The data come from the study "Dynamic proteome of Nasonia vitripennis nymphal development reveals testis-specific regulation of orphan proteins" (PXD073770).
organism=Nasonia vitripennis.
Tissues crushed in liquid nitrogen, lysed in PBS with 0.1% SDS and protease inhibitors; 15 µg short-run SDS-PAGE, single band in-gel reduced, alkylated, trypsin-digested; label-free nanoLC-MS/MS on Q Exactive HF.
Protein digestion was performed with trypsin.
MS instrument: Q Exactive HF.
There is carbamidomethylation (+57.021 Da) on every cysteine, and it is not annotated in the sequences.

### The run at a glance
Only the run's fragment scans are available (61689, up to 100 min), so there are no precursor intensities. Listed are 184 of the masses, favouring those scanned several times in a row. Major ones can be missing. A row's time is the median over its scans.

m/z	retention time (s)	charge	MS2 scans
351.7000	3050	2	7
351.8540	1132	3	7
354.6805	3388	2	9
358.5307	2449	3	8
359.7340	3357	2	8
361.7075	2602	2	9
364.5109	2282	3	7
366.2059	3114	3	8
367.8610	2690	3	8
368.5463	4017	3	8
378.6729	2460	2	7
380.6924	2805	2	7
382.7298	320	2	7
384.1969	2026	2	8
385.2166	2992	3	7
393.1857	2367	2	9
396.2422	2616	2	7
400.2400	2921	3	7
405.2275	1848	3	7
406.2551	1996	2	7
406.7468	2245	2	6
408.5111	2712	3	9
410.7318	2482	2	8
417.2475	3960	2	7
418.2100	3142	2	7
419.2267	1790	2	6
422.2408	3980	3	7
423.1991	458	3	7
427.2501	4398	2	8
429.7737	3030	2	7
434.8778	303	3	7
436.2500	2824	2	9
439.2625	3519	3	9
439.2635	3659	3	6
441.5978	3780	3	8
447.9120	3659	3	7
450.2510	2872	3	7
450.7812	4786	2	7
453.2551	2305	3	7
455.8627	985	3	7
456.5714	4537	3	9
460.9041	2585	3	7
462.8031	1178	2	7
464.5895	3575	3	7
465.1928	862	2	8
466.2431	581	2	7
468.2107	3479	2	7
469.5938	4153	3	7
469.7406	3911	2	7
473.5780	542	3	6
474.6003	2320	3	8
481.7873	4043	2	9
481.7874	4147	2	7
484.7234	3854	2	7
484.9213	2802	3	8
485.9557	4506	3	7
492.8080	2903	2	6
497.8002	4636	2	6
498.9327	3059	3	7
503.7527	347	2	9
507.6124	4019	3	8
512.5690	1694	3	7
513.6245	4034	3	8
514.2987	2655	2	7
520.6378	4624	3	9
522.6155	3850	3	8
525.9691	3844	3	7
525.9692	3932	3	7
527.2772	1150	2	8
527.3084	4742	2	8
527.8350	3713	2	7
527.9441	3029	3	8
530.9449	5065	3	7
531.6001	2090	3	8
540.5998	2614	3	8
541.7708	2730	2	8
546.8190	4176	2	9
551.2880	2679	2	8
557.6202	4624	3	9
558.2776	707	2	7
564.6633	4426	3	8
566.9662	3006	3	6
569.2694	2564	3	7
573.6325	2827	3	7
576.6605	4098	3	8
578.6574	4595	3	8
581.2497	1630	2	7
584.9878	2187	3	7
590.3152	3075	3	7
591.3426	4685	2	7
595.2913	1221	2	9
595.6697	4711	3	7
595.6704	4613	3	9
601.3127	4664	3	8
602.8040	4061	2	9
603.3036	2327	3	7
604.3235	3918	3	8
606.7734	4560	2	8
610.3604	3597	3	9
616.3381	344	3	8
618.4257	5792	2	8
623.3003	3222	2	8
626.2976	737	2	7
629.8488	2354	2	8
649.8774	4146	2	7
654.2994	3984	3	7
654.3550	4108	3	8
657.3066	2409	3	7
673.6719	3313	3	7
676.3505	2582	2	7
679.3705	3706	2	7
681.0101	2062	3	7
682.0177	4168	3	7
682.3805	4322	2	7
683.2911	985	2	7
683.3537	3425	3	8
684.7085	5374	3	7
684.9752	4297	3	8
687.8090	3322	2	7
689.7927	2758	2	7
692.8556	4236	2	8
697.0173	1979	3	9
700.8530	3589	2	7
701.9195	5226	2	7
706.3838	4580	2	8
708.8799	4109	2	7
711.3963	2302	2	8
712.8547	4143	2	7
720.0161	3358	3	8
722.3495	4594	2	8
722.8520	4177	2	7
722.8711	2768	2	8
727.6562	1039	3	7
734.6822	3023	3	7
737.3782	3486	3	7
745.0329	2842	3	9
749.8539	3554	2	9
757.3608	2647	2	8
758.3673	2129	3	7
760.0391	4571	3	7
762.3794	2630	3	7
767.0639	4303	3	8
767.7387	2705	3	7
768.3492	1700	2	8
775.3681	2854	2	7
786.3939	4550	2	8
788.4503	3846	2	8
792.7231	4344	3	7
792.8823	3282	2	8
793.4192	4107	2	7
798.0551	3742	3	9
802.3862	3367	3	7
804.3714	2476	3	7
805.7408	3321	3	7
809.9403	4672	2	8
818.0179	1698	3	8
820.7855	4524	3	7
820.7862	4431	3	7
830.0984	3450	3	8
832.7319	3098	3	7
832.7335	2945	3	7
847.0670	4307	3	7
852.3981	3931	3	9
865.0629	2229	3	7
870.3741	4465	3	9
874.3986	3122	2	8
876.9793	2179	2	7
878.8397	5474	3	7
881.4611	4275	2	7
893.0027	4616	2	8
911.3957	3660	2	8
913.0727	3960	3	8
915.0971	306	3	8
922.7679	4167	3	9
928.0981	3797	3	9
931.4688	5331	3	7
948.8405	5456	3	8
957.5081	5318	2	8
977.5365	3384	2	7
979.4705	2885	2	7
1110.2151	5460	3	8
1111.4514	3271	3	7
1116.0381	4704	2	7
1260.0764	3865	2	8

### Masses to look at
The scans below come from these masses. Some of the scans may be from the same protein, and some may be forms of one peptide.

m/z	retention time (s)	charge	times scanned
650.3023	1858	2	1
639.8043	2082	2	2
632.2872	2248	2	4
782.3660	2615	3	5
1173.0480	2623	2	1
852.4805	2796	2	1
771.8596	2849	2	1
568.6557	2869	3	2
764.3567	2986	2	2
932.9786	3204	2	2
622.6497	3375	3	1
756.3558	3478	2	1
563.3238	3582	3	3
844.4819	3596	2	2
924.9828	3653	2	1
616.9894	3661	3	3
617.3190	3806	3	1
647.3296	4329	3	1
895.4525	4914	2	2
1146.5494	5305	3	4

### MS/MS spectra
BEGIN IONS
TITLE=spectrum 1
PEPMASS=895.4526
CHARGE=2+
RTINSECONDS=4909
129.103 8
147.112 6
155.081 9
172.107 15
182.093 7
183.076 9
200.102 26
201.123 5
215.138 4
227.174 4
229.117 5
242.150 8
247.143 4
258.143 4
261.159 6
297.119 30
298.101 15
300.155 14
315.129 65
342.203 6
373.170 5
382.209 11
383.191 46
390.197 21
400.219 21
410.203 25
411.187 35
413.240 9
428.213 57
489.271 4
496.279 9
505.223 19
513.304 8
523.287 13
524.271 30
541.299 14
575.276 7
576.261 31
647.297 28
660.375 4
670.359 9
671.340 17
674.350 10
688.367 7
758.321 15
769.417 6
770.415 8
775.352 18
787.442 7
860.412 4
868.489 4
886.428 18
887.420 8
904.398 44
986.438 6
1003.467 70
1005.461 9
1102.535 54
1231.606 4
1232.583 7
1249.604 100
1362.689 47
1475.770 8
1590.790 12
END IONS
Labelled peaks: 147.112 y1 | 390.197 y3 | 505.223 y4 | 576.261 y5 | 647.297 y6 | 775.352 y7 | 904.398 y8 | 1003.467 y9 | 1102.535 y10 | 1249.604 y11 | 1362.689 y12 | 1475.770 y13 | 1590.790 y14 | 200.102 b2 | 315.129 b3 | 428.213 b4 | 541.299 b5 | 688.367 b6 | 129.103 y1-H2O | 258.143 y2-H2O | 373.170 y3-NH3 | 986.438 y9-NH3 | 1232.583 y11-NH3 | 182.093 b2-H2O | 183.076 b2-NH3 | 297.119 b3-H2O | 298.101 b3-NH3 | 410.203 b4-H2O | 411.187 b4-NH3 | 523.287 b5-H2O | 524.271 b5-NH3 | 670.359 b6-H2O | 671.340 b6-NH3 | 769.417 b7-H2O | 868.489 b8-H2O | 172.107 a2 | 400.219 a4 | 513.304 a5 | 660.375 a6 | 201.123 internal-DI-CO | 227.174 internal-II | 229.117 internal-DI | 247.143 internal-FV | 261.159 internal-IF | 300.155 internal-ADI | 342.203 internal-DII | 413.240 internal-ADII | 489.271 internal-DIIF
Assignment: QADIIFVVEQAADNEK
Assignment confidence: very strong

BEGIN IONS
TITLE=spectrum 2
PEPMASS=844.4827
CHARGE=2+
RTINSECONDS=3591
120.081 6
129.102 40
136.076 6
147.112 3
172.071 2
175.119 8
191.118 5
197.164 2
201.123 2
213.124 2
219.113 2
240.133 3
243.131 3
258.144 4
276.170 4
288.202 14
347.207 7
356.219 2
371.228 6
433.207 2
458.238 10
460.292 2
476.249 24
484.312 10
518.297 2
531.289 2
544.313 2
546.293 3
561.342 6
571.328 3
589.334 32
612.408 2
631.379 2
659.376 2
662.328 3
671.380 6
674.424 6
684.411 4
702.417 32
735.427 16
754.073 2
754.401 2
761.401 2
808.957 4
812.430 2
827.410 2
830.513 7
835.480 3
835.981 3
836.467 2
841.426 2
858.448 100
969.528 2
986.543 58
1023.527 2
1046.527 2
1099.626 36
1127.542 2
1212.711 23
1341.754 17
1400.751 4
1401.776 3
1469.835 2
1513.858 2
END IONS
Labelled peaks: 175.119 y1 | 288.202 y2 | 531.289 y4 | 662.328 y5 | 761.401 y6 | 858.448 y7 | 986.543 y8 | 1099.626 y9 | 1212.711 y10 | 1341.754 y11 | 671.380 y11^2 | 1469.835 y12 | 735.427 y12^2 | 808.957 y13^2 | 219.113 b2 | 347.207 b3 | 476.249 b4 | 589.334 b5 | 702.417 b6 | 830.513 b7 | 1400.751 b12 | 841.426 y7-NH3 | 458.238 b4-H2O | 571.328 b5-H2O | 684.411 b6-H2O | 191.118 a2 | 561.342 a5 | 674.424 a6 | 835.480 parent-H2O^2 | 240.133 internal-KE-H2O | 243.131 internal-EL | 258.144 internal-KE | 276.170 internal-FK | 356.219 internal-ELI | 371.228 internal-KEL | 484.312 internal-KELI | 518.297 internal-FKEL | 120.081 imm(F) | 835.981 parent-H2O^2 iso1
Assignment: AFKELIKPVMNELR
Assignment confidence: very strong

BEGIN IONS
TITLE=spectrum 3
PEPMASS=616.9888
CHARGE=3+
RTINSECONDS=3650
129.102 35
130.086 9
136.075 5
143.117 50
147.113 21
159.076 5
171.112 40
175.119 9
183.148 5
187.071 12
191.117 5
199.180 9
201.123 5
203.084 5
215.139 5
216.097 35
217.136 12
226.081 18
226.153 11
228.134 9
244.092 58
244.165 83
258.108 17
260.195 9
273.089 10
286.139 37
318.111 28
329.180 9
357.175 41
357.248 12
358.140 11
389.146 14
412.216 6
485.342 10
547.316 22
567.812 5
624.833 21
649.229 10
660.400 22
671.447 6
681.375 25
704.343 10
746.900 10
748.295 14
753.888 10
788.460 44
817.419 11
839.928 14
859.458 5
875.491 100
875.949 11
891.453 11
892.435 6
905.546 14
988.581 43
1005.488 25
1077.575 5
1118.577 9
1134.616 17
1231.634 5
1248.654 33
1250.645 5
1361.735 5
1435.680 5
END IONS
Labelled peaks: 147.113 y1 | 244.165 y2 | 357.248 y3 | 485.342 y4 | 671.447 y6 | 905.546 y8 | 1134.616 y11 | 567.812 y11^2 | 1248.654 y12 | 624.833 y12^2 | 1361.735 y13 | 681.375 y13^2 | 746.900 y14^2 | 839.928 y16^2 | 171.112 b2 | 286.139 b3 | 357.175 b4 | 129.102 y1-H2O | 130.086 y1-NH3 | 226.153 y2-H2O | 1231.634 y12-NH3 | 143.117 a2 | 329.180 a4 | 258.108 internal-ADA | 318.111 internal-DAM | 389.146 internal-ADAM
Assignment: VADAMINGGDSFSVKIPK
Assignment confidence: very strong
Looks chimeric with: NELSGALTGLTR/2 at m/z 616.34, with 175.119 y1 | 244.092 b2 | 547.316 y5 | 660.400 y6 | 788.460 y8 | 875.491 y9 | 988.581 y10

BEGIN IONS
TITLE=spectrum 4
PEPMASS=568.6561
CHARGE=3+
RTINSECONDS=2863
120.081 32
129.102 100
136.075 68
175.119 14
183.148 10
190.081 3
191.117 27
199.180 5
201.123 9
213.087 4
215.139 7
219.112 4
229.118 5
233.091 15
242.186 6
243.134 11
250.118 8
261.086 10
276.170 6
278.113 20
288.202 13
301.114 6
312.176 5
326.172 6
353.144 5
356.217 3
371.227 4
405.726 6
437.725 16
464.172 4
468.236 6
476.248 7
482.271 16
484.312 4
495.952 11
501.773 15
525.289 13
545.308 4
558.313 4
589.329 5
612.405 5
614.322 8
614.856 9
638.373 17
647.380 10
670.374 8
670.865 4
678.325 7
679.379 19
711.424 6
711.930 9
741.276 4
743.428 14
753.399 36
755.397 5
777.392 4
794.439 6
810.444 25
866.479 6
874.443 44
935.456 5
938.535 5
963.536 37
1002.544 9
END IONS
Relative to scan 2, this peptide measures about 16.00 Da heavier. The peaks in common include that scan's b2, b4, b5, y1 and y2. Moved by the same mass, divided by the ion's charge: scan 2's y5 to 678.325, y6 to 777.392, y7 to 874.443, y8 to 1002.544, y11^2 to 679.379.
Labelled peaks: 175.119 y1 | 288.202 y2 | 678.325 y5 | 777.392 y6 | 874.443 y7 | 437.725 y7^2 | 1002.544 y8 | 501.773 y8^2 | 558.313 y9^2 | 614.856 y10^2 | 679.379 y11^2 | 743.428 y12^2 | 495.952 y12^3 | 219.112 b2 | 476.248 b4 | 589.329 b5 | 614.322 y5-CH4SO | 810.444 y7-CH4SO | 405.726 y7-CH4SO^2 | 938.535 y8-CH4SO | 647.380 y11-CH4SO^2 | 670.374 y11-H2O^2 | 670.865 y11-NH3^2 | 711.424 y12-CH4SO^2 | 191.117 a2 | 356.217 internal-ELI | 371.227 internal-KEL | 484.312 internal-KELI | 120.081 imm(F) | 711.930 y12-CH4SO^2 iso1
Assignment: AFKELIKPVM[Oxidation]NELR
Assignment confidence: very strong
Looks chimeric with: YNYDGQPIDINVHR/3 at m/z 568.61, with 278.113 b2 | 312.176 y2 | 525.289 y4 | 638.373 y5 | 753.399 y6 | 866.479 y7 | 963.536 y8

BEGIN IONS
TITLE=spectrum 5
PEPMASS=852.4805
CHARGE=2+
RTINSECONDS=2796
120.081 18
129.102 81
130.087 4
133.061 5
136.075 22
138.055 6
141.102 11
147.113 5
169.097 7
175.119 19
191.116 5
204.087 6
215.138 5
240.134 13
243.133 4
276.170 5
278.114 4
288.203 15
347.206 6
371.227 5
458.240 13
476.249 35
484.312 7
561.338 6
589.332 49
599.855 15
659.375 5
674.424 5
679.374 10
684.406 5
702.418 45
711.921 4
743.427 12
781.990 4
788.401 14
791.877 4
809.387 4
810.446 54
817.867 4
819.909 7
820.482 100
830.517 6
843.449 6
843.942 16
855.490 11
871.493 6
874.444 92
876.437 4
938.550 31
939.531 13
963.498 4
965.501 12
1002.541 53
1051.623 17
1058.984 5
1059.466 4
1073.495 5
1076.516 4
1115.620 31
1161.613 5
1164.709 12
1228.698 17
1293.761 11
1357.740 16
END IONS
Same neutral mass as scan 4, at another charge. The peaks in common include scan 4's b4, b5, y1, y2, y7, y8, y11^2 and y12^2.
Labelled peaks: 175.119 y1 | 288.203 y2 | 874.444 y7 | 1002.541 y8 | 1115.620 y9 | 1228.698 y10 | 1357.740 y11 | 679.374 y11^2 | 743.427 y12^2 | 347.206 b3 | 476.249 b4 | 589.332 b5 | 702.418 b6 | 830.517 b7 | 810.446 y7-CH4SO | 1051.623 y9-CH4SO | 1164.709 y10-CH4SO | 458.240 b4-H2O | 684.406 b6-H2O | 191.116 a2 | 561.338 a5 | 674.424 a6 | 820.482 parent-CH4SO^2 | 215.138 internal-EL-CO | 243.133 internal-EL | 276.170 internal-FK | 371.227 internal-KEL | 484.312 internal-KELI | 120.081 imm(F)
Assignment: AFKELIKPVM[Oxidation]NELR
Assignment confidence: very strong

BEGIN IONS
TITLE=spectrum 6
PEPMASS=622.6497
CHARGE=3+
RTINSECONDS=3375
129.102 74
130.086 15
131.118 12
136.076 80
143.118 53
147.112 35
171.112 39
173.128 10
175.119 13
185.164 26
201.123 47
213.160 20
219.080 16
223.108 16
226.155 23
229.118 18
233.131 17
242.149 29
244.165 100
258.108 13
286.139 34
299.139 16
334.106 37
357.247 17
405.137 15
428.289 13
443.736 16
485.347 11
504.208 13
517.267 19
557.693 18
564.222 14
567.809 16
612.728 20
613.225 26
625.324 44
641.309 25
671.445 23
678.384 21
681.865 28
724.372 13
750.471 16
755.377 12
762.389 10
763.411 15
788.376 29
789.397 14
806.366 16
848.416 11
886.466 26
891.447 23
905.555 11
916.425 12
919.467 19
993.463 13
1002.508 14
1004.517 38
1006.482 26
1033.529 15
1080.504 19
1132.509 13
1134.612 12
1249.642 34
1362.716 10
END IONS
Compared with scan 3, this peptide measures about 16.98 Da heavier. Shared peaks include that scan's b3, y1, y2, y3, y4, y6, y11 and y11^2. Shifted by that mass, divided by the ion's charge: scan 3's y14^2 to 755.377, y16^2 to 848.416.
Labelled peaks: 147.112 y1 | 244.165 y2 | 357.247 y3 | 485.347 y4 | 671.445 y6 | 1134.612 y11 | 567.809 y11^2 | 1249.642 y12 | 625.324 y12^2 | 1362.716 y13 | 681.865 y13^2 | 755.377 y14^2 | 848.416 y16^2 | 171.112 b2 | 286.139 b3 | 504.208 b5 | 129.102 y1-H2O | 130.086 y1-NH3 | 226.155 y2-H2O | 143.118 a2 | 258.108 internal-ADA | 334.106 internal-DAM[Oxidation] | 428.289 internal-SVKI
Assignment: VADAM[Oxidation]IN[Deamidated]GGDSFSVKIPK
Assignment confidence: very strong

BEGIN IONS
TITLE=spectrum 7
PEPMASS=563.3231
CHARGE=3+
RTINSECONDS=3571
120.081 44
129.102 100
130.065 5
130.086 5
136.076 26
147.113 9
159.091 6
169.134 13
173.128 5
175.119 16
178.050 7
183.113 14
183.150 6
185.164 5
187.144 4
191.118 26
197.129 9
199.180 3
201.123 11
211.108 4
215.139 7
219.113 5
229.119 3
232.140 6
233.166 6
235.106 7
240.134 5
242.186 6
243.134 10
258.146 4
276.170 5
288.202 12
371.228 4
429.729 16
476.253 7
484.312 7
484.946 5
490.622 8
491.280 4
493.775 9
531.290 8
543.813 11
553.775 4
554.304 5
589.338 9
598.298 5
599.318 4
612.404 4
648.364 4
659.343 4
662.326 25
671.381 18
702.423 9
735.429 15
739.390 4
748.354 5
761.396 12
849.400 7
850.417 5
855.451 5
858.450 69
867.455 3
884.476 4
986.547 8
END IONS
The same neutral mass as scan 2, in a different charge state and at about the same time. Shared peaks include scan 2's y2, y4, y5, y6, y7, y8, y11^2 and y12^2.
Labelled peaks: 175.119 y1 | 288.202 y2 | 531.290 y4 | 662.326 y5 | 761.396 y6 | 858.450 y7 | 429.729 y7^2 | 986.547 y8 | 493.775 y8^2 | 671.381 y11^2 | 735.429 y12^2 | 490.622 y12^3 | 219.113 b2 | 476.253 b4 | 589.338 b5 | 702.423 b6 | 191.118 a2 | 169.134 internal-PV-CO | 197.129 internal-PV | 215.139 internal-EL-CO | 240.134 internal-KE-H2O | 242.186 internal-IK | 243.134 internal-EL | 258.146 internal-KE | 276.170 internal-FK | 371.228 internal-KEL | 484.312 internal-KELI | 120.081 imm(F)
Assignment: AFKELIKPVMNELR
Assignment confidence: very strong

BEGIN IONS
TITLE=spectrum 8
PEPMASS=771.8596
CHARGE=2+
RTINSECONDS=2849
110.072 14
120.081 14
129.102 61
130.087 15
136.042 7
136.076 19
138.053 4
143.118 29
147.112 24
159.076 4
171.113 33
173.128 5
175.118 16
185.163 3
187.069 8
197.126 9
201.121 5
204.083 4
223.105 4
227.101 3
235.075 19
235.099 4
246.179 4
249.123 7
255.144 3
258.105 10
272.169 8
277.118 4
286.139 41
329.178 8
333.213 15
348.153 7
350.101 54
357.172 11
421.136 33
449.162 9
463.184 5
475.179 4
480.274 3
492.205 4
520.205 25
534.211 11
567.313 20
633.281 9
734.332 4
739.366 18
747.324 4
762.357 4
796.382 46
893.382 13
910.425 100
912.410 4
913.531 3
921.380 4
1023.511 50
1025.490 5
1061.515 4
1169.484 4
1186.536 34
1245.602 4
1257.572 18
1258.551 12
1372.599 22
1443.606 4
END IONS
Compared with scan 3, this peptide measures about 306.24 Da lighter. Recurring here: that scan's b2, b3, b4 and y1.
Labelled peaks: 147.112 y1 | 246.179 y2 | 333.213 y3 | 480.274 y4 | 567.313 y5 | 739.366 y7 | 796.382 y8 | 910.425 y9 | 1023.511 y10 | 1186.536 y11 | 1257.572 y12 | 1372.599 y13 | 171.113 b2 | 286.139 b3 | 357.172 b4 | 520.205 b5 | 633.281 b6 | 747.324 b7 | 129.102 y1-H2O | 130.087 y1-NH3 | 143.118 a2 | 159.076 internal-AD-CO | 187.069 internal-AD | 235.075 internal-AM[Dioxidation] | 350.101 internal-DAM[Dioxidation] | 421.136 internal-ADAM[Dioxidation] | 463.184 internal-DAM[Dioxidation]I | 120.081 imm(F)
Assignment: VADAM[Dioxidation]INGGDSFSVK
Assignment confidence: strong

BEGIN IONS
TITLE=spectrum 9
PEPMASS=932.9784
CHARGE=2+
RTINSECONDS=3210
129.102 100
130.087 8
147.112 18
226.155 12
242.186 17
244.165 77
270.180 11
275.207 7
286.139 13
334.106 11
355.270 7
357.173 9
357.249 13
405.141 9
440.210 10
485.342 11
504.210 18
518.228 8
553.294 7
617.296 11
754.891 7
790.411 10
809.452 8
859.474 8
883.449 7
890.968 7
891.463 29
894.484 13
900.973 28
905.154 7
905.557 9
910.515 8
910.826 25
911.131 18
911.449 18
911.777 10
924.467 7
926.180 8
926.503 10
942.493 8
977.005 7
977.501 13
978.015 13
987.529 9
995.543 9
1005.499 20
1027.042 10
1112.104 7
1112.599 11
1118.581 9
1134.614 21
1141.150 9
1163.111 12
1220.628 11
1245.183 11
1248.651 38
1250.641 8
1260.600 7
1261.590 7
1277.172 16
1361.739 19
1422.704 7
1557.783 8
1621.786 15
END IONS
Compared with scan 6, the neutral mass is about 0.99 Da lighter. Recurring here: scan 6's b3, b5, y1, y2, y3, y4 and y11. Moved by the same mass, divided by the ion's charge: scan 6's y12 to 1248.651, y13 to 1361.739, y14^2 to 754.891.
Labelled peaks: 147.112 y1 | 244.165 y2 | 357.249 y3 | 485.342 y4 | 1134.614 y11 | 1248.651 y12 | 1361.739 y13 | 754.891 y14^2 | 790.411 y15^2 | 883.449 y17^2 | 286.139 b3 | 357.173 b4 | 504.210 b5 | 617.296 b6 | 1621.786 b16 | 129.102 y1-H2O | 130.087 y1-NH3 | 226.155 y2-H2O | 440.210 b5-CH4SO | 553.294 b6-CH4SO | 1557.783 b16-CH4SO | 900.973 parent-CH4SO^2 | 924.467 parent-NH3^2 | 334.106 internal-DAM[Oxidation] | 405.141 internal-ADAM[Oxidation]
Assignment: VADAM[Oxidation]INGGDSFSVKIPK
Assignment confidence: very strong

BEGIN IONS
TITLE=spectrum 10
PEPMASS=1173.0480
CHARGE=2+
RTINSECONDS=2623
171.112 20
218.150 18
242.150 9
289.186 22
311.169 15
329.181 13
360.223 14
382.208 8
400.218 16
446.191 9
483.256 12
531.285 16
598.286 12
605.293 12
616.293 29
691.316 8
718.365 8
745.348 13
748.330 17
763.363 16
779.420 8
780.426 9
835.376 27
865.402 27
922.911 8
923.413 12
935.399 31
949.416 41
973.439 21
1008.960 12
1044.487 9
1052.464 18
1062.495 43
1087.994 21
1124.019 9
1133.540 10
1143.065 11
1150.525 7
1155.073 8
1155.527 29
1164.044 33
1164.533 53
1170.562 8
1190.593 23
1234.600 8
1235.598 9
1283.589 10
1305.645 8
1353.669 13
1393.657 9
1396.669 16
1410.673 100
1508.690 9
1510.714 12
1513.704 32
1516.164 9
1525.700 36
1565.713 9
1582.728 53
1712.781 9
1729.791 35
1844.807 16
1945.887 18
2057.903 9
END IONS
Labelled peaks: 218.150 y2 | 289.186 y3 | 360.223 y4 | 531.285 y6 | 691.316 y7 | 748.330 y8 | 835.376 y9 | 949.416 y10 | 1062.495 y11 | 1190.593 y12 | 1353.669 y13 | 1410.673 y14 | 1525.700 y15 | 1582.728 y16 | 1729.791 y17 | 865.402 y17^2 | 1844.807 y18 | 922.911 y18^2 | 1945.887 y19 | 973.439 y19^2 | 1008.960 y20^2 | 1052.464 y21^2 | 1087.994 y22^2 | 171.112 b2 | 242.150 b3 | 329.181 b4 | 400.218 b5 | 616.293 b7 | 763.363 b8 | 935.399 b10 | 1283.589 b13 | 1396.669 b14 | 1510.714 b15 | 1044.487 y11-H2O | 1393.657 y14-NH3 | 1508.690 y15-NH3 | 1565.713 y16-NH3 | 1712.781 y17-NH3 | 311.169 b4-H2O | 382.208 b5-H2O | 483.256 b6-H2O | 598.286 b7-H2O | 745.348 b8-H2O | 1164.044 parent-H2O^2 | 1164.533 parent-NH3^2 | 923.413 y18^2 iso1
Assignment: VAASATDFGN[Deamidated]GYKLNSGCGNAAAK
Assignment confidence: very strong

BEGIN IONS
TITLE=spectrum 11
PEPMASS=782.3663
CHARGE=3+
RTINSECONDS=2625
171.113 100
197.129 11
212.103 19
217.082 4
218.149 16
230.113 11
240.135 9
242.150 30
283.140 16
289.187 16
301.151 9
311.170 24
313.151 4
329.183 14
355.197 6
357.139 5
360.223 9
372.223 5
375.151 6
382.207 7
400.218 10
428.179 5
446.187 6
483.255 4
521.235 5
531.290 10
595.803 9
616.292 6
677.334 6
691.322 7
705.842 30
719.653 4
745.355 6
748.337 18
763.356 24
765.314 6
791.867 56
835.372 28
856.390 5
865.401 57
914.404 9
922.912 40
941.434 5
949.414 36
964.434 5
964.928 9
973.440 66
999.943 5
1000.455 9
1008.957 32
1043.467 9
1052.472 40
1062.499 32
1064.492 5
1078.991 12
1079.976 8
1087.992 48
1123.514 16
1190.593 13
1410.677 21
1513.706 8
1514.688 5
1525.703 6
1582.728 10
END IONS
Same neutral mass as scan 10, in a different charge state and at about the same time. Shared peaks include scan 10's y15, y16, y17^2, y18^2, y19^2, y20^2, y21^2 and y22^2.
Labelled peaks: 218.149 y2 | 289.187 y3 | 360.223 y4 | 531.290 y6 | 691.322 y7 | 748.337 y8 | 835.372 y9 | 949.414 y10 | 1062.499 y11 | 1190.593 y12 | 595.803 y12^2 | 677.334 y13^2 | 1410.677 y14 | 705.842 y14^2 | 1525.703 y15 | 1582.728 y16 | 791.867 y16^2 | 865.401 y17^2 | 922.912 y18^2 | 973.440 y19^2 | 1008.957 y20^2 | 1052.472 y21^2 | 1087.992 y22^2 | 1123.514 y23^2 | 171.113 b2 | 242.150 b3 | 329.183 b4 | 400.218 b5 | 616.292 b7 | 763.356 b8 | 856.390 y17-H2O^2 | 914.404 y18-NH3^2 | 964.434 y19-H2O^2 | 964.928 y19-NH3^2 | 999.943 y20-H2O^2 | 1000.455 y20-NH3^2 | 1043.467 y21-H2O^2 | 1078.991 y22-H2O^2 | 311.170 b4-H2O | 382.207 b5-H2O | 483.255 b6-H2O | 745.355 b8-H2O | 372.223 a5 | 212.103 internal-AAS-H2O | 217.082 internal-TD | 230.113 internal-AAS | 301.151 internal-AASA | 375.151 internal-SATD
Assignment: VAASATDFGN[Deamidated]GYKLNSGCGNAAAK
Assignment confidence: very strong

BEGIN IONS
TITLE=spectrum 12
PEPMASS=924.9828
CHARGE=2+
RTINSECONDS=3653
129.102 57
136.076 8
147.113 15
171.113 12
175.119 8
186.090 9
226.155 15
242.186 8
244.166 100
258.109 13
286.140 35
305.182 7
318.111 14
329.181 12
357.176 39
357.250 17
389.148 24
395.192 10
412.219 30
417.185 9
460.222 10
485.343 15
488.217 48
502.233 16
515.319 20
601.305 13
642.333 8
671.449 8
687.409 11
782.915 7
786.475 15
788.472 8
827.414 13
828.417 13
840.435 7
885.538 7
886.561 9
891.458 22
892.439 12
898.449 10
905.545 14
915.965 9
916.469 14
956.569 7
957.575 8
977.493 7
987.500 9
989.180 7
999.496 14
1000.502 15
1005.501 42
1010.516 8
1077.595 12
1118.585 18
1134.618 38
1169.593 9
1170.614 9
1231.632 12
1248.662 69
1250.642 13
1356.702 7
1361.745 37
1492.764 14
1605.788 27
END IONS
Same neutral mass as scan 3, in a different charge state and at about the same time. Recurring here: that scan's y2, y3, y4, y6, y8, y11, y12 and y13.
Labelled peaks: 147.113 y1 | 244.166 y2 | 357.250 y3 | 485.343 y4 | 671.449 y6 | 905.545 y8 | 1077.595 y10 | 1134.618 y11 | 1248.662 y12 | 1361.745 y13 | 1492.764 y14 | 171.113 b2 | 286.140 b3 | 357.176 b4 | 488.217 b5 | 601.305 b6 | 1605.788 b16 | 129.102 y1-H2O | 226.155 y2-H2O | 1231.632 y12-NH3 | 329.181 a4 | 460.222 a5 | 915.965 parent-H2O^2 | 916.469 parent-NH3^2 | 242.186 internal-KI | 258.109 internal-ADA | 318.111 internal-DAM | 389.148 internal-ADAM
Assignment: VADAMINGGDSFSVKIPK
Assignment confidence: very strong
Looks chimeric with: ANLKPTDVSEVIM[Oxidation]GQGLTAGQGQNPAR/3 at m/z 923.47, with 175.119 y1 | 642.333 y6 | 827.414 y8 | 898.449 y9 | 999.496 y10

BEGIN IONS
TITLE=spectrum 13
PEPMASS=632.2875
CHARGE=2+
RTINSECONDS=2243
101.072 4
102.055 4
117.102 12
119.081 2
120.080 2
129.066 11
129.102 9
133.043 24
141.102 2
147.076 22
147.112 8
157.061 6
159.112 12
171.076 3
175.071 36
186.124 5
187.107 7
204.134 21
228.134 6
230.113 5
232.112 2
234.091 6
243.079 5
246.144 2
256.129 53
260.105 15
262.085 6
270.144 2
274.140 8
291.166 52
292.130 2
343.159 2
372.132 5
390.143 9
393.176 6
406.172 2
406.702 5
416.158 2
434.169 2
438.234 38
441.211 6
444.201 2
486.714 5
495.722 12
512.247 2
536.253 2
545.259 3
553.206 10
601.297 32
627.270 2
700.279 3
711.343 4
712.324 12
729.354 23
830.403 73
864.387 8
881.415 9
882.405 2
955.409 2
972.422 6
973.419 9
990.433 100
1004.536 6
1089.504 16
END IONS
Labelled peaks: 147.112 y1 | 204.134 y2 | 291.166 y3 | 438.234 y4 | 601.297 y5 | 729.354 y6 | 830.403 y7 | 990.433 y8 | 495.722 y8^2 | 1089.504 y9 | 545.259 y9^2 | 175.071 b2 | 274.140 b3 | 434.169 b4 | 129.102 y1-H2O | 186.124 y2-H2O | 187.107 y2-NH3 | 711.343 y6-H2O | 712.324 y6-NH3 | 406.702 y7-H2O^2 | 972.422 y8-H2O | 486.714 y8-H2O^2 | 536.253 y9-H2O^2 | 157.061 b2-H2O | 256.129 b3-H2O | 416.158 b4-H2O | 147.076 a2 | 246.144 a3 | 406.172 a4 | 230.113 internal-TQ | 232.112 internal-VC-CO | 234.091 internal-CT-CO | 260.105 internal-VC | 262.085 internal-CT | 292.130 internal-QY | 372.132 internal-CTQ-H2O | 390.143 internal-CTQ | 393.176 internal-TQY | 553.206 internal-CTQY | 101.072 imm(Q) | 120.080 imm(F) | 133.043 imm(C(cam))
Assignment: SSVCTQYFSGK
Assignment confidence: very strong

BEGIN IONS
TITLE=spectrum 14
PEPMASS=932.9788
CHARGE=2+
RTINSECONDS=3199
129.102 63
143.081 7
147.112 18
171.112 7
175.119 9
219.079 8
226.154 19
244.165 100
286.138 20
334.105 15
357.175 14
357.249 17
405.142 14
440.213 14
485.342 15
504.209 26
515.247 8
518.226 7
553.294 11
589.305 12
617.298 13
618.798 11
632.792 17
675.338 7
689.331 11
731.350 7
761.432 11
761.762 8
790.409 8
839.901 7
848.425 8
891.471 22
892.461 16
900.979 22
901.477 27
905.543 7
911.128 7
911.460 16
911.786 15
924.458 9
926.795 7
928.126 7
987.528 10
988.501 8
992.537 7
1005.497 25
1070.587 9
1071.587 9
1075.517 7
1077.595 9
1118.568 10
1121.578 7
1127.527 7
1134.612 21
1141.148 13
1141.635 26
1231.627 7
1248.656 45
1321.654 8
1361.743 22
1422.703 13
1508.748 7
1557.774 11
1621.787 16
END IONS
The same precursor as scan 9 and at about the same time. Shared peaks include scan 9's y1, y2, y3, y4, y11, y12, y13 and y15^2.
Labelled peaks: 147.112 y1 | 244.165 y2 | 357.249 y3 | 485.342 y4 | 905.543 y8 | 1077.595 y10 | 1134.612 y11 | 1248.656 y12 | 1361.743 y13 | 790.409 y15^2 | 171.112 b2 | 286.138 b3 | 357.175 b4 | 504.209 b5 | 617.298 b6 | 1621.787 b16 | 129.102 y1-H2O | 226.154 y2-H2O | 1231.627 y12-NH3 | 440.213 b5-CH4SO | 553.294 b6-CH4SO | 900.979 parent-CH4SO^2 | 924.458 parent-NH3^2 | 219.079 internal-AM[Oxidation] | 334.105 internal-DAM[Oxidation] | 405.142 internal-ADAM[Oxidation] | 901.477 parent-CH4SO^2 iso1
Assignment: VADAM[Oxidation]INGGDSFSVKIPK
Assignment confidence: very strong

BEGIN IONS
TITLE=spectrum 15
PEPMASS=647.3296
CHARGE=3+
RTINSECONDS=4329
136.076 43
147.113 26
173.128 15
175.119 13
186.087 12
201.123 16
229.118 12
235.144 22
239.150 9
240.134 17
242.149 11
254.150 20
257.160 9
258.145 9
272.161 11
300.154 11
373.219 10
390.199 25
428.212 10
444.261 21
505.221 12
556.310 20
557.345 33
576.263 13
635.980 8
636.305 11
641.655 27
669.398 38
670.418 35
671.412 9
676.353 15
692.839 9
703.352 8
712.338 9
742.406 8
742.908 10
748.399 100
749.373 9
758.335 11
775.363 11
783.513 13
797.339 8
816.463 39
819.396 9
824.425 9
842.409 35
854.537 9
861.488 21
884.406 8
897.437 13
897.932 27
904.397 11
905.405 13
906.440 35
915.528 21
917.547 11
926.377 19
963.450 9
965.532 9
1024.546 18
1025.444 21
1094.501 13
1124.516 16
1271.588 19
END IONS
Compared with scan 1, this peptide measures about 150.08 Da heavier. Shared peaks include that scan's y1, y3, y4, y5 and y7.
Labelled peaks: 147.113 y1 | 390.199 y3 | 505.221 y4 | 576.263 y5 | 775.363 y7 | 926.377 y8 | 1025.444 y9 | 1124.516 y10 | 1271.588 y11 | 636.305 y11^2 | 692.839 y12^2 | 749.373 y13^2 | 842.409 y15^2 | 906.440 y16^2 | 257.160 b2 | 556.310 b5 | 669.398 b6 | 816.463 b7 | 915.528 b8 | 897.437 b16^2 | 258.145 y2-H2O | 758.335 y7-NH3 | 897.932 y16-NH3^2 | 239.150 b2-H2O | 240.134 b2-NH3 | 641.655 parent-NH3^3 | 201.123 internal-DI-CO | 229.118 internal-DI | 300.154 internal-ADI | 428.212 internal-QADI
Assignment: KQADIIFVVEQAADNEK and a sodium ion in place of a proton (+21.982 Da), position not fixed by the fragments
Assignment confidence: strong

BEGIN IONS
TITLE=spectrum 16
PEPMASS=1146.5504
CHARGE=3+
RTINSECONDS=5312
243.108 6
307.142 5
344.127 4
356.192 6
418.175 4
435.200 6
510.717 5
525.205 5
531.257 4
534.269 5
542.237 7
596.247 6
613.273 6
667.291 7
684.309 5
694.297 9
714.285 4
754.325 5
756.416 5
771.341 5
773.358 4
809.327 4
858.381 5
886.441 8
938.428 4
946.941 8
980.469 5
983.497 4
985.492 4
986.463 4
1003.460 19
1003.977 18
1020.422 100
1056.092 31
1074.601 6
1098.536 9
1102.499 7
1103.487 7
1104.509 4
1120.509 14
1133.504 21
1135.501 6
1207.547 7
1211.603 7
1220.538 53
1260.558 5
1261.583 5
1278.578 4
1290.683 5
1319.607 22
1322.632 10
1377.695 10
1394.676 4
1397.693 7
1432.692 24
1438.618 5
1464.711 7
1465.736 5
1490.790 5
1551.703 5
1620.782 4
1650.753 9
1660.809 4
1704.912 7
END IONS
Labelled peaks: 307.142 y2 | 435.200 y3 | 534.269 y4 | 694.297 y5 | 809.327 y6 | 1020.422 y8 | 510.717 y8^2 | 1133.504 y9 | 1220.538 y10 | 1319.607 y11 | 1432.692 y12 | 542.237 b5 | 613.273 b6 | 684.309 b7 | 771.341 b8 | 858.381 b9 | 1120.509 b11 | 1207.547 b12 | 1278.578 b13 | 1438.618 b14 | 1551.703 b15 | 1650.753 b16 | 418.175 y3-NH3 | 525.205 b5-NH3 | 596.247 b6-NH3 | 667.291 b7-NH3 | 754.325 b8-NH3 | 1102.499 b11-H2O | 1103.487 b11-NH3 | 1260.558 b13-H2O | 243.108 internal-QN | 356.192 internal-QNI | 714.285 internal-PNDCVQ
Assignment: NGPCIAASSYVSACLVQNILVSLPNDCVQCK
Assignment confidence: very strong

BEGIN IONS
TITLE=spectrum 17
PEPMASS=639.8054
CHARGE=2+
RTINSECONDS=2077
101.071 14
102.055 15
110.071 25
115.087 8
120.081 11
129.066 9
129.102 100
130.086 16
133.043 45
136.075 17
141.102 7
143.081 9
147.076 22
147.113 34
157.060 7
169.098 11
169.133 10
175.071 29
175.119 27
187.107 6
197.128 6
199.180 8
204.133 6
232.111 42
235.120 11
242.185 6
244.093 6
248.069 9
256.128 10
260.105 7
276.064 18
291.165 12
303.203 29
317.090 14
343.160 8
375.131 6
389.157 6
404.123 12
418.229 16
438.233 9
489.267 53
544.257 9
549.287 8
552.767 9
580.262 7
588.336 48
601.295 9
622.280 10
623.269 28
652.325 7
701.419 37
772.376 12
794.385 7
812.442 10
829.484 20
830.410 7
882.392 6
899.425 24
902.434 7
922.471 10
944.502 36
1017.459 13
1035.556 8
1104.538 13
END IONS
Labelled peaks: 147.113 y1 | 303.203 y3 | 418.229 y4 | 489.267 y5 | 588.336 y6 | 701.419 y7 | 829.484 y8 | 944.502 y9 | 1104.538 y10 | 552.767 y10^2 | 175.071 b2 | 129.102 y1-H2O | 130.086 y1-NH3 | 812.442 y8-NH3 | 544.257 y10-NH3^2 | 157.060 b2-H2O | 317.090 b3-H2O | 147.076 a2 | 244.093 internal-AN[Deamidated]G | 343.160 internal-VAN[Deamidated]G | 404.123 internal-CDQ | 101.071 imm(Q) | 133.043 imm(C(cam))
Assignment: SSCDQLVAN[Deamidated]GVK
Assignment confidence: very strong

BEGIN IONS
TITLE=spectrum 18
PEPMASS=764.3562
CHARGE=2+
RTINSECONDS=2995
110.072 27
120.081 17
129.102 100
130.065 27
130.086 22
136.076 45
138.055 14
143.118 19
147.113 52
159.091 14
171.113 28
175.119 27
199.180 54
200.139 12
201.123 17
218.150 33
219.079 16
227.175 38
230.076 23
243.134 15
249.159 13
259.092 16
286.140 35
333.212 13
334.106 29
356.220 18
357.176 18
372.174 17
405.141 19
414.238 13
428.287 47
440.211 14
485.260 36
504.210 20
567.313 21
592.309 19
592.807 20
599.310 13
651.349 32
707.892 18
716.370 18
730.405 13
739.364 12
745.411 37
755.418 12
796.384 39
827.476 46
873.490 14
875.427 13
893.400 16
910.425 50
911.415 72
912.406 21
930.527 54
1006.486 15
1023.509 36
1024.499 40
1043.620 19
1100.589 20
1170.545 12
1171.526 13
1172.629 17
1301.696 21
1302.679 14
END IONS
Against scan 6, the neutral mass is about 338.23 Da lighter. The peaks in common include scan 6's b2, b3, b5 and y1. Shifted by that mass: scan 6's y6 to 333.212 (y3 here), y11 to 796.384 (y8 here), y12 to 911.415 (y9 here), y13 to 1024.499 (y10 here).
Labelled peaks: 147.113 y1 | 333.212 y3 | 567.313 y5 | 739.364 y7 | 796.384 y8 | 911.415 y9 | 1024.499 y10 | 1171.526 y11 | 171.113 b2 | 286.140 b3 | 357.176 b4 | 504.210 b5 | 129.102 y1-H2O | 130.086 y1-NH3 | 893.400 y9-H2O | 1006.486 y10-H2O | 440.211 b5-CH4SO | 143.118 a2 | 230.076 internal-N[Deamidated]GG | 334.106 internal-DAM[Oxidation] | 405.141 internal-ADAM[Oxidation] | 120.081 imm(F)
Assignment: VADAM[Oxidation]IN[Deamidated]GGDSFSVK
Assignment confidence: weak
Alternative assignments: VADAM[Oxidation]INGGDSFSVK isolated at M+1, weak
A deamidated peptide is hard to tell from a heavier isotope of the unmodified one.

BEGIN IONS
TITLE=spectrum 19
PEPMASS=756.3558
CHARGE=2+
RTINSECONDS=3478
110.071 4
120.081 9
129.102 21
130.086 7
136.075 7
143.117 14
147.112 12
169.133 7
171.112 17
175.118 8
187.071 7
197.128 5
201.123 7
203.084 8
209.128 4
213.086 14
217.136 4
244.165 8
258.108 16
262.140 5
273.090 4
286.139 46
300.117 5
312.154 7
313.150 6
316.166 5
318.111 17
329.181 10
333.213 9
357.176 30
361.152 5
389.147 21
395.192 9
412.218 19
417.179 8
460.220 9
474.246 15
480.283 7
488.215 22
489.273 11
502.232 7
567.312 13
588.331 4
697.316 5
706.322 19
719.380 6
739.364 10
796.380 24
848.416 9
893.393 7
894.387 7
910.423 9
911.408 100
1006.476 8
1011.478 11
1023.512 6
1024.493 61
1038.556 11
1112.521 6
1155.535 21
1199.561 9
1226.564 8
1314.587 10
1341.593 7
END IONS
Against scan 8, the neutral mass is about 31.01 Da lighter. Recurring here: scan 8's b3, b4, y1, y3, y4, y5, y7 and y8. Shifted by that mass: scan 8's y11 to 1155.535, y12 to 1226.564, y13 to 1341.593.
Labelled peaks: 147.112 y1 | 333.213 y3 | 480.283 y4 | 567.312 y5 | 739.364 y7 | 796.380 y8 | 911.408 y9 | 1024.493 y10 | 1155.535 y11 | 1226.564 y12 | 1341.593 y13 | 171.112 b2 | 286.139 b3 | 357.176 b4 | 488.215 b5 | 129.102 y1-H2O | 130.086 y1-NH3 | 893.393 y9-H2O | 894.387 y9-NH3 | 1006.476 y10-H2O | 143.117 a2 | 329.181 a4 | 460.220 a5 | 187.071 internal-AD | 203.084 internal-AM | 258.108 internal-ADA | 316.166 internal-AMI | 318.111 internal-DAM | 389.147 internal-ADAM | 417.179 internal-MIN[Deamidated]G | 120.081 imm(F)
Assignment: VADAMIN[Deamidated]GGDSFSVK
Assignment confidence: very strong

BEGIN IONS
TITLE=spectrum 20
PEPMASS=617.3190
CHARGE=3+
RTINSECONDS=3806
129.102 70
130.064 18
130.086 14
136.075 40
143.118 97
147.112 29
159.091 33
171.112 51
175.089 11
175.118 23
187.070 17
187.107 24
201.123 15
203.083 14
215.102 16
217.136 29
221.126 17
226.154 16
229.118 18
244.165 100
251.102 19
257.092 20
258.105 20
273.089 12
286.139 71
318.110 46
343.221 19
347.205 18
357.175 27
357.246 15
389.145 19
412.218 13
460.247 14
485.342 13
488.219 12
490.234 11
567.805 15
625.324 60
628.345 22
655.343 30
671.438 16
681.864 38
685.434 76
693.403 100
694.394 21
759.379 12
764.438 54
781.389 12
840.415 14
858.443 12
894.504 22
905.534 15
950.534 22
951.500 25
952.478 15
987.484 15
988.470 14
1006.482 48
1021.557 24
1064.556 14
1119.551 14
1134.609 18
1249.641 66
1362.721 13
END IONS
Relative to scan 12, this peptide measures about 0.98 Da heavier. Recurring here: scan 12's b5, y1, y2, y3, y4, y6, y8 and y11. Moved by the same mass: scan 12's y12 to 1249.641, y13 to 1362.721.
Labelled peaks: 147.112 y1 | 244.165 y2 | 357.246 y3 | 485.342 y4 | 671.438 y6 | 905.534 y8 | 1134.609 y11 | 567.805 y11^2 | 1249.641 y12 | 625.324 y12^2 | 1362.721 y13 | 681.864 y13^2 | 840.415 y16^2 | 171.112 b2 | 286.139 b3 | 357.175 b4 | 488.219 b5 | 129.102 y1-H2O | 130.086 y1-NH3 | 226.154 y2-H2O | 143.118 a2 | 318.110 internal-DAM | 389.145 internal-ADAM
Assignment: VADAMIN[Deamidated]GGDSFSVKIPK
Assignment confidence: very strong

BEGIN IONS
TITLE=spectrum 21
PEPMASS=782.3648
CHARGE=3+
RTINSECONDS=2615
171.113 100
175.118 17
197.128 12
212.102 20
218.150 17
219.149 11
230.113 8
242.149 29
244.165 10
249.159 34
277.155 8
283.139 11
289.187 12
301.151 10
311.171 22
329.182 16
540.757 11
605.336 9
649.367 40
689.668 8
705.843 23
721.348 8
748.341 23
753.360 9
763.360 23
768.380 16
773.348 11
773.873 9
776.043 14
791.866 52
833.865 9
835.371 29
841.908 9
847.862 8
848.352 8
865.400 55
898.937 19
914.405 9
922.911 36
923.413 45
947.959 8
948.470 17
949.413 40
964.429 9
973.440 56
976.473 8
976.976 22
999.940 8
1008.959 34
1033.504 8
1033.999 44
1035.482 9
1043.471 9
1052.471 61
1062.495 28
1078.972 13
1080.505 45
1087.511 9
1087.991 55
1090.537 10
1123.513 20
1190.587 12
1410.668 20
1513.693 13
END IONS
Same precursor as scan 11 and at about the same time. Shared peaks include that scan's y16^2, y17^2, y18^2, y19^2, y20^2, y21^2, y22^2 and y23^2.
Labelled peaks: 218.150 y2 | 289.187 y3 | 748.341 y8 | 835.371 y9 | 949.413 y10 | 1062.495 y11 | 1190.587 y12 | 1410.668 y14 | 705.843 y14^2 | 791.866 y16^2 | 865.400 y17^2 | 922.911 y18^2 | 973.440 y19^2 | 1008.959 y20^2 | 1052.471 y21^2 | 1087.991 y22^2 | 1123.513 y23^2 | 171.113 b2 | 242.149 b3 | 329.182 b4 | 763.360 b8 | 914.405 y18-NH3^2 | 964.429 y19-H2O^2 | 1043.471 y21-H2O^2 | 311.171 b4-H2O | 212.102 internal-AAS-H2O | 230.113 internal-AAS | 301.151 internal-AASA | 923.413 y18^2 iso1
Assignment: VAASATDFGN[Deamidated]GYKLNSGCGNAAAK
Assignment confidence: strong

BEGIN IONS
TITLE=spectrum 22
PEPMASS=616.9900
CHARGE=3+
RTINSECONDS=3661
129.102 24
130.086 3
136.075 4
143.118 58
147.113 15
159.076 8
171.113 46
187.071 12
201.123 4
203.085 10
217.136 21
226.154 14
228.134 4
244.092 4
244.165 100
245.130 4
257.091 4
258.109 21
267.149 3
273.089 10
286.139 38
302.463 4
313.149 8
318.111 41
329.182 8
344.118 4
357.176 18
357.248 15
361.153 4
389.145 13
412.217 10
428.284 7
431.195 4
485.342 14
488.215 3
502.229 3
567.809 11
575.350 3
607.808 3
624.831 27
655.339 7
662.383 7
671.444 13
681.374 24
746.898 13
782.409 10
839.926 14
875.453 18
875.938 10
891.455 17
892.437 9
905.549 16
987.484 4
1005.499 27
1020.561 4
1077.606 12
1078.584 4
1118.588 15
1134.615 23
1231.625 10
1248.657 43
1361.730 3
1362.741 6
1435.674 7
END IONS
The same neutral mass as scan 12, in a different charge state and at about the same time. The peaks in common include scan 12's y2, y3, y4, y6, y8, y11, y12 and y13.
Labelled peaks: 147.113 y1 | 244.165 y2 | 357.248 y3 | 485.342 y4 | 671.444 y6 | 905.549 y8 | 1020.561 y9 | 1134.615 y11 | 567.809 y11^2 | 1248.657 y12 | 624.831 y12^2 | 1361.730 y13 | 681.374 y13^2 | 746.898 y14^2 | 782.409 y15^2 | 839.926 y16^2 | 875.453 y17^2 | 171.113 b2 | 286.139 b3 | 357.176 b4 | 488.215 b5 | 129.102 y1-H2O | 130.086 y1-NH3 | 226.154 y2-H2O | 1231.625 y12-NH3 | 143.118 a2 | 329.182 a4 | 159.076 internal-AD-CO | 187.071 internal-AD | 203.085 internal-AM | 217.136 internal-MI-CO | 228.134 internal-IN | 245.130 internal-MI | 258.109 internal-ADA | 318.111 internal-DAM | 344.118 internal-NGGD | 389.145 internal-ADAM | 428.284 internal-SVKI | 431.195 internal-DAMI
Assignment: VADAMINGGDSFSVKIPK
Assignment confidence: very strong

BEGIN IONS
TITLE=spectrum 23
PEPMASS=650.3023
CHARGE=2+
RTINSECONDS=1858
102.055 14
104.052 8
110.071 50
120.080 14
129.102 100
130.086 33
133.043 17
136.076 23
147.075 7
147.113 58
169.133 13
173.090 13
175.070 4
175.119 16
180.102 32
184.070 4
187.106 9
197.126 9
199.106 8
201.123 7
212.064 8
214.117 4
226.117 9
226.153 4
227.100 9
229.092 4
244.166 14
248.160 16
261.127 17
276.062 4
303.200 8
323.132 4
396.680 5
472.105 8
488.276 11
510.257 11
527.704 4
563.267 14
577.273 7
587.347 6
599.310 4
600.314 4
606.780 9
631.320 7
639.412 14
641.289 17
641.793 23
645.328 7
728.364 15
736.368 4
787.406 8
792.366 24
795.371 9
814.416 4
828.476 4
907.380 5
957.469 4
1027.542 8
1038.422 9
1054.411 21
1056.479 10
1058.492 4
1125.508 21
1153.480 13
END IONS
Compared with scan 17, the neutral mass is about 20.99 Da heavier. The peaks in common include that scan's b2, y1 and y3. Moved by the same mass, divided by the ion's charge: scan 17's y10 to 1125.508, y10^2 to 563.267.
Labelled peaks: 147.113 y1 | 303.200 y3 | 488.276 y5 | 587.347 y6 | 828.476 y8 | 1125.508 y10 | 563.267 y10^2 | 606.780 y11^2 | 175.070 b2 | 472.105 b4 | 1054.411 b10 | 1153.480 b11 | 129.102 y1-H2O | 130.086 y1-NH3 | 147.075 a2 | 641.289 parent-H2O^2 | 641.793 parent-NH3^2 | 133.043 imm(C(cam))
Assignment: SSCDQLVANGVK + a sodium ion in place of a proton (+21.982 Da) (site open)
Assignment confidence: strong

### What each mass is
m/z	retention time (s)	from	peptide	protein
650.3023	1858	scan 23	SSCDQLVANGVK and a sodium ion in place of a proton (+21.982 Da), position not fixed by the fragments	Apolipophorins (A0A7M7G5E8)
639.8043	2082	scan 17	SSCDQLVAN[Deamidated]GVK	Apolipophorins (A0A7M7G5E8)
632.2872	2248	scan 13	SSVCTQYFSGK	Apolipophorins (A0A7M7G5E8)
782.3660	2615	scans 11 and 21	VAASATDFGN[Deamidated]GYKLNSGCGNAAAK	Apolipophorins (A0A7M7G5E8)
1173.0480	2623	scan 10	VAASATDFGN[Deamidated]GYKLNSGCGNAAAK	Apolipophorins (A0A7M7G5E8)
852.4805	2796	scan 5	AFKELIKPVM[Oxidation]NELR	Apolipophorins (A0A7M7G5E8)
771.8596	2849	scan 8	VADAM[Dioxidation]INGGDSFSVK	Apolipophorins (A0A7M7G5E8)
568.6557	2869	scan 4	AFKELIKPVM[Oxidation]NELR	Apolipophorins (A0A7M7G5E8)
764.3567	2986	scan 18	VADAM[Oxidation]IN[Deamidated]GGDSFSVK (uncertain)	Apolipophorins (A0A7M7G5E8)
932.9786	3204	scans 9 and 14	VADAM[Oxidation]INGGDSFSVKIPK	Apolipophorins (A0A7M7G5E8)
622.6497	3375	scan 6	VADAM[Oxidation]IN[Deamidated]GGDSFSVKIPK	Apolipophorins (A0A7M7G5E8)
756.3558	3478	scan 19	VADAMIN[Deamidated]GGDSFSVK	Apolipophorins (A0A7M7G5E8)
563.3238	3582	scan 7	AFKELIKPVMNELR	Apolipophorins (A0A7M7G5E8)
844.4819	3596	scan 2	AFKELIKPVMNELR	Apolipophorins (A0A7M7G5E8)
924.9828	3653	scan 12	VADAMINGGDSFSVKIPK	Apolipophorins (A0A7M7G5E8)
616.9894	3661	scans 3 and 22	VADAMINGGDSFSVKIPK	Apolipophorins (A0A7M7G5E8)
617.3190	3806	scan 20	VADAMIN[Deamidated]GGDSFSVKIPK	Apolipophorins (A0A7M7G5E8)
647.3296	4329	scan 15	KQADIIFVVEQAADNEK + a sodium ion in place of a proton (+21.982 Da) (site open)	Apolipophorins (A0A7M7G5E8)
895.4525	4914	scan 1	QADIIFVVEQAADNEK	Apolipophorins (A0A7M7G5E8)
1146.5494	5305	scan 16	NGPCIAASSYVSACLVQNILVSLPNDCVQCK	Apolipophorins (A0A7M7G5E8)

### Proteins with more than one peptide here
- Scans 1, 2, 3, 4, 5, 6, 7, 8, 9, 10, 11, 12, 13, 14, 15, 16, 17, 18, 19, 20, 21, 22 and 23: 9 peptides of Apolipophorins (100120378, A0A7M7G5E8). These scans cover residues 2958-2981, 2988-2998 and 3015-3106 of its 3385 residues.